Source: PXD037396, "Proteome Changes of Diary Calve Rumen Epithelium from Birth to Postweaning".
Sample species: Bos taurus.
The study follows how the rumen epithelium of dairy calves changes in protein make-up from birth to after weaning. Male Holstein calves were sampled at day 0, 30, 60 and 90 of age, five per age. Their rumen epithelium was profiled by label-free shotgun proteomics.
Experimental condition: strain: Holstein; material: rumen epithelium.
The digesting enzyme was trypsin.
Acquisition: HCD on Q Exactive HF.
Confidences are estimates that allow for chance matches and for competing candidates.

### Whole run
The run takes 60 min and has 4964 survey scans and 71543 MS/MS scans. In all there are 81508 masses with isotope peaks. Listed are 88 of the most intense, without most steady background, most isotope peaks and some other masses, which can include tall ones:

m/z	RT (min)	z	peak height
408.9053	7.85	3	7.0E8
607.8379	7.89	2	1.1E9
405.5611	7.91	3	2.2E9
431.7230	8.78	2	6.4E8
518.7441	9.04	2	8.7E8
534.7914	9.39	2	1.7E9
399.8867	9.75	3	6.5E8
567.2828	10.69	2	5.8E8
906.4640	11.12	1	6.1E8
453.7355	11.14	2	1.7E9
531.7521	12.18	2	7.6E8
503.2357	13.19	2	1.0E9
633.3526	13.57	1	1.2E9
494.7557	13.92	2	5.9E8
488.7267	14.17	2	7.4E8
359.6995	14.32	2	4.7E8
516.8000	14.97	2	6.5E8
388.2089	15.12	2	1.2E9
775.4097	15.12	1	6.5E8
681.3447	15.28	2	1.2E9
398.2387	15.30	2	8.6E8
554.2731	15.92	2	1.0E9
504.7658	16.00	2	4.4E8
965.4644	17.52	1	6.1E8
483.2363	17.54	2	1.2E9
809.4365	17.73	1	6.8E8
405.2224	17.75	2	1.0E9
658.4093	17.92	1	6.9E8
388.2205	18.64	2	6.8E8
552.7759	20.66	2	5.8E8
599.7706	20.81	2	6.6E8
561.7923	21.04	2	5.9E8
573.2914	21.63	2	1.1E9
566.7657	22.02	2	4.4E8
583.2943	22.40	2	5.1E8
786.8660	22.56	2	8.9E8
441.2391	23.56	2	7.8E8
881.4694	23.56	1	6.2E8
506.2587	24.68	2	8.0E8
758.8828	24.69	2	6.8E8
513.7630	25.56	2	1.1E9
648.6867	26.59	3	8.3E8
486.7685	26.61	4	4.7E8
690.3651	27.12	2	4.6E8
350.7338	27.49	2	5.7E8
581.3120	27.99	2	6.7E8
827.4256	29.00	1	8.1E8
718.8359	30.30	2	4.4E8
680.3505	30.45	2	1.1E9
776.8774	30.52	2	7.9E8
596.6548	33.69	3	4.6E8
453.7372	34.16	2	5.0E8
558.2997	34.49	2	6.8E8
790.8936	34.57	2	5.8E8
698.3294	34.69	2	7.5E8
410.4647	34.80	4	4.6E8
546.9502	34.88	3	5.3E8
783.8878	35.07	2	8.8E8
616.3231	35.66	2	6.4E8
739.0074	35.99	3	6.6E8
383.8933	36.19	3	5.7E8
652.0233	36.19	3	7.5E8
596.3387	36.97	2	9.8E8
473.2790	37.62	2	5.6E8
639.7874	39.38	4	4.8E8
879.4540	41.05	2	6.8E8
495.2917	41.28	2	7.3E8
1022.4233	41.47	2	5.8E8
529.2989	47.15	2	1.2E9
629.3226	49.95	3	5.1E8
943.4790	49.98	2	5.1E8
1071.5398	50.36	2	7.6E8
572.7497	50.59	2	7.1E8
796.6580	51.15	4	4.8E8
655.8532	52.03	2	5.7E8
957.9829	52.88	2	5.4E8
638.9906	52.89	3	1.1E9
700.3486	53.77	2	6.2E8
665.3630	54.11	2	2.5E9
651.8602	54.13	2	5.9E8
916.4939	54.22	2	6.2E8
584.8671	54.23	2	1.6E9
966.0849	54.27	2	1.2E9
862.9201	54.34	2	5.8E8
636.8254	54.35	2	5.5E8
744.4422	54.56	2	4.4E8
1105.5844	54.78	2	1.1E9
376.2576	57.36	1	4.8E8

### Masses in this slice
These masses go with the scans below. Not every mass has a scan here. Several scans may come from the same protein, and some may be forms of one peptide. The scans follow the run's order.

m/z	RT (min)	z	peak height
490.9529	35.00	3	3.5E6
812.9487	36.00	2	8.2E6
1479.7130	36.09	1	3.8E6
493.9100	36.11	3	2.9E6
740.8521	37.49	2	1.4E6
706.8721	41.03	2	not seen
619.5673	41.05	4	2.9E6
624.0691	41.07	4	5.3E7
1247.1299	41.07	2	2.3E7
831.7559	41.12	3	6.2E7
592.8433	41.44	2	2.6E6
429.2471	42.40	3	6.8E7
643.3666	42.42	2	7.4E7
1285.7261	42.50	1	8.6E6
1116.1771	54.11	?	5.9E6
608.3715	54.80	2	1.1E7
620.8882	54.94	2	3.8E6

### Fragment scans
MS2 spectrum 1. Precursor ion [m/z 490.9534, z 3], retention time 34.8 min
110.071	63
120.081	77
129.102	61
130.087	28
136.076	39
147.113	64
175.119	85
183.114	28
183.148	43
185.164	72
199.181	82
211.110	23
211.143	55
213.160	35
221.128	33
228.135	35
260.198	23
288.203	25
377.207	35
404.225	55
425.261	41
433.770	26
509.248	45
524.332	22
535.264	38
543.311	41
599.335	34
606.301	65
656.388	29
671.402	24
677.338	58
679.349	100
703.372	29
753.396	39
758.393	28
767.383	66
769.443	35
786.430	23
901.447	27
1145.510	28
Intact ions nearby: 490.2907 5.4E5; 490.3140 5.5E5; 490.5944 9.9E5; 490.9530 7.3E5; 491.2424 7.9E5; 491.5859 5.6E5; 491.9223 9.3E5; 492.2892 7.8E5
Proposed peptides:
1. GKTHTLLQQFGLK (60%)
Peak labels: immonium H = 110.071 | immonium F = 120.081 | y1-H2O = 129.102 | y1-NH3 = 130.087 | y1 = 147.113 | y2 = 260.198 | y6-NH3 = 703.372

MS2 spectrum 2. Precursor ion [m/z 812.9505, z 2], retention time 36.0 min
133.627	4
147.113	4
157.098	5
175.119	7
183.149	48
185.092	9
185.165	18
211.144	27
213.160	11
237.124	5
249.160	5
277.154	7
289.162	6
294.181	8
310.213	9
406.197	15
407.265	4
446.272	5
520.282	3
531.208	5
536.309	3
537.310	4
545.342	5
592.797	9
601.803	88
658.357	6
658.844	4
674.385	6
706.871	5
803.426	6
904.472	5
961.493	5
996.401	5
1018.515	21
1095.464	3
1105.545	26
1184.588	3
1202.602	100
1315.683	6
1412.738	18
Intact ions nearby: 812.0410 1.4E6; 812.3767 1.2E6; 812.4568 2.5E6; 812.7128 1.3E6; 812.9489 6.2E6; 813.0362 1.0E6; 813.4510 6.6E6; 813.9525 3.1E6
Proposed peptides:
1. LVPLPSGGTEEVATVR (99%)
Peak labels: internal-PS-CO = 157.098 | y1 = 175.119 | internal-PL-CO = 183.149 | internal-PS = 185.092 | a2 = 185.165 | internal-PL = 211.144 | b2 = 213.160 | b3 = 310.213 | internal-VPLP = 407.265 | y4 = 446.272 | y5 = 545.342 | y12-H2O++ = 592.797 | y12++ = 601.803 | y6 = 674.385 | y14++ = 706.871 | y7 = 803.426 | y8 = 904.472 | y9 = 961.493 | y10 = 1018.515 | y11 = 1105.545 | y12-H2O = 1184.588 | y12 = 1202.602 | y13 = 1315.683 | y14 = 1412.738

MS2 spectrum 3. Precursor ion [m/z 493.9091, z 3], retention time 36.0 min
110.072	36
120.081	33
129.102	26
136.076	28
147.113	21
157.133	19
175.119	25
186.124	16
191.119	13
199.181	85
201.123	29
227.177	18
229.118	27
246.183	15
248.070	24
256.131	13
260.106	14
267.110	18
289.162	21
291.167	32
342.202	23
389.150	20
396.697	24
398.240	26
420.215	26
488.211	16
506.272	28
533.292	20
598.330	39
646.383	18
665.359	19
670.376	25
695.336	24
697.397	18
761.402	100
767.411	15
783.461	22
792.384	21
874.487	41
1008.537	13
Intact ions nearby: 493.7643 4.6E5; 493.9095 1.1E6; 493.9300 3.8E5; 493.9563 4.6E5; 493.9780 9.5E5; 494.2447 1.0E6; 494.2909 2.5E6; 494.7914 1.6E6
Proposed peptides:
1. VC[Carbamidomethyl]LDLSPGYDNVK (99%)
Peak labels: y1-H2O = 129.102 | immonium Y = 136.076 | y1 = 147.113 | y2 = 246.183 | b2 = 260.106 | y7++ = 396.697 | y6 = 695.336 | y7 = 792.384
Likely interfering peptide: ILDLIESGK (2+), giving b2 = 227.177 | y3 = 291.167 | b3 = 342.202 | y5 = 533.292 | y7 = 761.402 | y8 = 874.487

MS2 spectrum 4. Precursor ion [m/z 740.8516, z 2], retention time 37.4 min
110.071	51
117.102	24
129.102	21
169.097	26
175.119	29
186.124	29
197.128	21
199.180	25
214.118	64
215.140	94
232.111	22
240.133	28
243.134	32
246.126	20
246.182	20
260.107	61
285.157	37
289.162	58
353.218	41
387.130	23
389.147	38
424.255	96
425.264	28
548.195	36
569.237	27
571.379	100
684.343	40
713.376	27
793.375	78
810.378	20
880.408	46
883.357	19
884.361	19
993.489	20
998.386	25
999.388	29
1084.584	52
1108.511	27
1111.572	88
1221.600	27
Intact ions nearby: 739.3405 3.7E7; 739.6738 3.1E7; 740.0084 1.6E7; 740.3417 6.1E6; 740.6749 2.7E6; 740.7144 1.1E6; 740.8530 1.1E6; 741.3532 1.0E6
Compared with scan 3, this peptide measures about 0.98 Da heavier. The peaks in common include scan 3's b2 and y2. Moved by the same mass: that scan's y7 to 793.375.
Proposed peptides:
1. VC[Carbamidomethyl]LDLSPGYDN[Deamidated]VK (95%)
Peak labels: y1-H2O = 129.102 | a2 = 232.111 | y2 = 246.182 | b2 = 260.107 | y7 = 793.375 | y8 = 880.408 | y9 = 993.489 | y10 = 1108.511 | y11 = 1221.600

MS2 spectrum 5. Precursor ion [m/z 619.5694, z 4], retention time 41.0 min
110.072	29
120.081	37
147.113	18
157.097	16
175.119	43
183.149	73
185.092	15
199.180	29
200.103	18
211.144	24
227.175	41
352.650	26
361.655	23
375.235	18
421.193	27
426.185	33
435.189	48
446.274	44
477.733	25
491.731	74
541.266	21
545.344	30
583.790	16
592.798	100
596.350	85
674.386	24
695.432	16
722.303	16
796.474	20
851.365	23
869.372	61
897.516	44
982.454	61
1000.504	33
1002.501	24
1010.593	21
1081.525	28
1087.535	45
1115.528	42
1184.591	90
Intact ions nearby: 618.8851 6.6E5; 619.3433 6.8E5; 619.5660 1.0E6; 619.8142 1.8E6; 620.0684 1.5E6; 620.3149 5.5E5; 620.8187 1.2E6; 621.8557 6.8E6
Relative to scan 2, this peptide measures about 850.36 Da heavier. The peaks in common include that scan's y1, y4, y5 and y6.
Proposed peptides:
1. HLHC[Carbamidomethyl]SSFLVPLPSGGT[Dehydrated]EEVATVR (55%)
2. HLHC[Carbamidomethyl]SSFLVPLPSGGTE[Dehydrated]EVATVR (25%)
Peak labels under the best match: immonium H = 110.072 | immonium F = 120.081 | internal-PS-CO = 157.097 | y1 = 175.119 | internal-PL-CO = 183.149 | internal-PS = 185.092 | internal-PL = 211.144 | b6-H2O++ = 352.650 | b6++ = 361.655 | y3 = 375.235 | b7-H2O++ = 426.185 | b7++ = 435.189 | y4 = 446.274 | b8++ = 491.731 | b9++ = 541.266 | y5 = 545.344 | y12-H2O++ = 583.790 | y12++ = 592.798 | y6 = 674.386 | b6 = 722.303 | b7-H2O = 851.365 | b7 = 869.372 | b8 = 982.454 | y10 = 1000.504 | b9 = 1081.525 | y11 = 1087.535 | y12 = 1184.591

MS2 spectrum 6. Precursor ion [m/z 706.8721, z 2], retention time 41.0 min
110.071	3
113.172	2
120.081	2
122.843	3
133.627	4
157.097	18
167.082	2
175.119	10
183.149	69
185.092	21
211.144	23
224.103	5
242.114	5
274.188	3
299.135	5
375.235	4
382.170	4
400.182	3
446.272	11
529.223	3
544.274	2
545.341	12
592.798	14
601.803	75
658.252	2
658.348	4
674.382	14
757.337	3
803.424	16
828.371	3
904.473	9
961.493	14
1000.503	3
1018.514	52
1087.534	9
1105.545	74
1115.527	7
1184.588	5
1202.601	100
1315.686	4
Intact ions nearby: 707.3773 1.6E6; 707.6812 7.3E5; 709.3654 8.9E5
Relative to scan 2, this peptide measures about 212.16 Da lighter. Shared peaks include that scan's y7, y8, y9, y10, y11, y12, y12++ and y13.
Proposed peptides:
1. PLPSGGTEEVATVR (99%)
Peak labels: internal-PS-CO = 157.097 | internal-PS-H2O = 167.082 | y1 = 175.119 | a2 = 183.149 | internal-PS = 185.092 | b2 = 211.144 | internal-PSG-H2O = 224.103 | internal-PSG = 242.114 | y2 = 274.188 | internal-PSGG = 299.135 | y3 = 375.235 | internal-PSGGT = 400.182 | y4 = 446.272 | internal-PSGGTE = 529.223 | y11-H2O++ = 544.274 | y5 = 545.341 | y12-H2O++ = 592.798 | y12++ = 601.803 | y13++ = 658.348 | y6 = 674.382 | y7 = 803.424 | y8 = 904.473 | y9 = 961.493 | y10-H2O = 1000.503 | y10 = 1018.514 | y11-H2O = 1087.534 | y11 = 1105.545 | y12-H2O = 1184.588 | y12 = 1202.601 | y13 = 1315.686

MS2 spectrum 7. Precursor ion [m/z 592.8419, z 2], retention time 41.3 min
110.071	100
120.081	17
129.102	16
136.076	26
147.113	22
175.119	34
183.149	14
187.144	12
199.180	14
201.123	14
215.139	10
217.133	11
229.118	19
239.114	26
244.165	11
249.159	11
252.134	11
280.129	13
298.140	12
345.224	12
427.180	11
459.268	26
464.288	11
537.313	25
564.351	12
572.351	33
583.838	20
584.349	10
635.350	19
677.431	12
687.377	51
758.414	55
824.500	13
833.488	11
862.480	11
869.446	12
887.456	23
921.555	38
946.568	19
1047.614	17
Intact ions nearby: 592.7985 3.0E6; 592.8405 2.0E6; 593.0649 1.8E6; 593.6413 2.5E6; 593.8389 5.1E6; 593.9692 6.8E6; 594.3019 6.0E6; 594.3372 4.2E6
Proposed peptides:
1. HTLLQQFGLK (99%)
Peak labels: immonium H = 110.071 | immonium F = 120.081 | y1-H2O = 129.102 | y1 = 147.113 | b2 = 239.114 | y4 = 464.288 | parent-H2O++ = 583.838 | y7 = 833.488 | y8 = 946.568 | y9 = 1047.614

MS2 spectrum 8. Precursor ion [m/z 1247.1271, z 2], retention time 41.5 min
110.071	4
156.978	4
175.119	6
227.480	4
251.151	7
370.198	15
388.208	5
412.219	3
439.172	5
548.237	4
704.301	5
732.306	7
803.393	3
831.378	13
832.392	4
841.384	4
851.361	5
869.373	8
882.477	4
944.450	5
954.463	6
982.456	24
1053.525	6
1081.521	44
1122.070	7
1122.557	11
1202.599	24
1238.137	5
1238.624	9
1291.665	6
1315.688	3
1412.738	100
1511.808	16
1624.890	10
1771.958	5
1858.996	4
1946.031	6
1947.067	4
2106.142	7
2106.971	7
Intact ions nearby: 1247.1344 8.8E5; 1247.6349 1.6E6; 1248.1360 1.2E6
Against scan 2, the neutral mass is about 868.35 Da heavier. The peaks in common include that scan's y1, y12, y13 and y14. Shifted by that mass: scan 2's b2 to 1081.521 (b9 here).
Proposed peptides:
1. HLHC[Carbamidomethyl]SSFLVPLPSGGTEEVATVR (99%)
Peak labels: immonium H = 110.071 | y1 = 175.119 | b2 = 251.151 | b3-H2O = 370.198 | b3 = 388.208 | b4 = 548.237 | b6-H2O = 704.301 | b7-H2O = 851.361 | b7 = 869.373 | a8 = 954.463 | b8 = 982.456 | y20++ = 1053.525 | b9 = 1081.521 | y21++ = 1122.070 | y12 = 1202.599 | parent-H2O++ = 1238.137 | parent-NH3++ = 1238.624 | b11 = 1291.665 | y13 = 1315.688 | y14 = 1412.738 | y15 = 1511.808 | y16 = 1624.890 | y17 = 1771.958 | y18 = 1858.996 | y19 = 1946.031

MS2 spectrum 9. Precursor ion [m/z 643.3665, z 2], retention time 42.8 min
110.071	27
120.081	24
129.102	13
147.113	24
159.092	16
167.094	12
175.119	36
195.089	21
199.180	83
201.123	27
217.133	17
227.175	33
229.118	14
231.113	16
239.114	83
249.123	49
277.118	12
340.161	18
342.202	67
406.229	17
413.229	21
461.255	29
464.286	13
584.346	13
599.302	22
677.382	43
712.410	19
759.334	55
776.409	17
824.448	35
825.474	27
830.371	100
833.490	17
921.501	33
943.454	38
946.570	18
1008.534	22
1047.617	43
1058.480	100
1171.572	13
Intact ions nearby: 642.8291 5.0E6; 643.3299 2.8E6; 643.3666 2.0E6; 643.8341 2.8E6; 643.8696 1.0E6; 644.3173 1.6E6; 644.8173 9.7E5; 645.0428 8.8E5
Relative to scan 7, this peptide measures about 101.05 Da heavier. Shared peaks include that scan's y1, y4, y7, y8 and y9. Shifted by that mass: that scan's b2 to 340.161 (b3 here).
Proposed peptides:
1. THTLLQQFGLK (99%)
Peak labels: immonium H = 110.071 | immonium F = 120.081 | y1-H2O = 129.102 | y1 = 147.113 | b2 = 239.114 | b3 = 340.161 | y4 = 464.286 | y7 = 833.490 | y8 = 946.570 | b9-H2O = 1008.534 | y9 = 1047.617

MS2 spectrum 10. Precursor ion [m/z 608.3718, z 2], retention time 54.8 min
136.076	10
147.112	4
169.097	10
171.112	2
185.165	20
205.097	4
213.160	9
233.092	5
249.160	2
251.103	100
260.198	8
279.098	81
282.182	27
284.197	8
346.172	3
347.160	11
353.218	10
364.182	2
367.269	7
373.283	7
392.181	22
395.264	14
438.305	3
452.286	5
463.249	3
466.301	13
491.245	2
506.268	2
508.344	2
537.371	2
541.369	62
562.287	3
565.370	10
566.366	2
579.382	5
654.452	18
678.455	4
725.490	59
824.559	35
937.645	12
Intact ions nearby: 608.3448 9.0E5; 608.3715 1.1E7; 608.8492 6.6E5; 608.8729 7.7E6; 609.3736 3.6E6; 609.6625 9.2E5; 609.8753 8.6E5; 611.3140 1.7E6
Proposed peptides:
1. N[Deamidated]YLVALPALLK (98%)
Peak labels: immonium Y = 136.076 | y1 = 147.112 | internal-PA = 169.097 | internal-VA = 171.112 | internal-LV-CO = 185.165 | internal-LV = 213.160 | a2 = 251.103 | y2 = 260.198 | b2 = 279.098 | internal-ALP = 282.182 | internal-LVA = 284.197 | internal-ALPA = 353.218 | a3 = 364.182 | y3 = 373.283 | b3 = 392.181 | internal-LPAL = 395.264 | b4 = 491.245 | y5 = 541.369 | b5 = 562.287 | y6 = 654.452 | y7 = 725.490 | y8 = 824.559 | y9 = 937.645

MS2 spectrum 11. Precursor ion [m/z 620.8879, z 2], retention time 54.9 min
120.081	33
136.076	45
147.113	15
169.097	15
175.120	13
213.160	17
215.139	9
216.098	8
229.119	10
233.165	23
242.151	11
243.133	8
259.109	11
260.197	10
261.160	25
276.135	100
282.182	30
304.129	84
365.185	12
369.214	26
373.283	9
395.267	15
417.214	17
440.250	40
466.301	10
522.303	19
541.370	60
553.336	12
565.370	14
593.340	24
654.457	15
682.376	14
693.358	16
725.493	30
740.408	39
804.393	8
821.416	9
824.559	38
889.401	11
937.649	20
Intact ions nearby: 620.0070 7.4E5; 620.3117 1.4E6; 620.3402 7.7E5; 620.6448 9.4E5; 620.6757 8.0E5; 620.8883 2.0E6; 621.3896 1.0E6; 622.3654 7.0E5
Compared with scan 10, the neutral mass is about 25.03 Da heavier. Shared peaks include that scan's y1, y2, y3, y5, y6, y7, y8 and y9. Shifted by that mass: scan 10's b2 to 304.129, b3 to 417.214.
Proposed peptides:
1. [Delta:H(2)C(2)]-NYLVALPALLK (85%)
Peak labels: immonium Y = 136.076 | y1 = 147.113 | internal-PA = 169.097 | internal-LV = 213.160 | y2 = 260.197 | a2 = 276.135 | internal-ALP = 282.182 | b2 = 304.129 | y3 = 373.283 | internal-LPAL = 395.267 | b3 = 417.214 | y5 = 541.370 | y6 = 654.457 | y7 = 725.493 | y8 = 824.559 | y9 = 937.649

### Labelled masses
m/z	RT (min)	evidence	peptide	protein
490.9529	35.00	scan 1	GKTHTLLQQFGLK (uncertain)	A2ML1, if the peptide is right
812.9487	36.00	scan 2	LVPLPSGGTEEVATVR	A2ML1
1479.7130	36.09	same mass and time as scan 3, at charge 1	VC[Carbamidomethyl]LDLSPGYDNVK	A2ML1
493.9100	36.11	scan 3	VC[Carbamidomethyl]LDLSPGYDNVK	A2ML1
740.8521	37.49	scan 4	VC[Carbamidomethyl]LDLSPGYDN[Deamidated]VK	A2ML1
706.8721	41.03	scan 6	PLPSGGTEEVATVR	A2ML1
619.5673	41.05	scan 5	HLHC[Carbamidomethyl]SSFLVPLPSGGT[Dehydrated]EEVATVR (uncertain)	A2ML1, if the peptide is right
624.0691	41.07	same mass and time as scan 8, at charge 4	HLHC[Carbamidomethyl]SSFLVPLPSGGTEEVATVR	A2ML1
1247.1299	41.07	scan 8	HLHC[Carbamidomethyl]SSFLVPLPSGGTEEVATVR	A2ML1
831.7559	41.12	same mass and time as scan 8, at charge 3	HLHC[Carbamidomethyl]SSFLVPLPSGGTEEVATVR	A2ML1
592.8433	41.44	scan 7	HTLLQQFGLK	A2ML1
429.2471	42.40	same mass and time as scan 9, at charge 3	THTLLQQFGLK	A2ML1
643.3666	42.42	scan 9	THTLLQQFGLK	A2ML1
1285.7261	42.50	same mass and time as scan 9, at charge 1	THTLLQQFGLK	A2ML1
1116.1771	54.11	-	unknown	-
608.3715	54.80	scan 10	N[Deamidated]YLVALPALLK	A2ML1
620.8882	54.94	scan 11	[Delta:H(2)C(2)]-NYLVALPALLK	A2ML1

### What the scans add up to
- Scans 2, 3, 4, 6, 7, 8, 9, 10 and 11: 7 peptides of Alpha-2-macroglobulin like 1 (A2ML1, F1MB32). These scans cover residues 24-34, 41-53, 64-74 and 77-99 of its 1458 residues. Scans 1 and 5 may belong here too.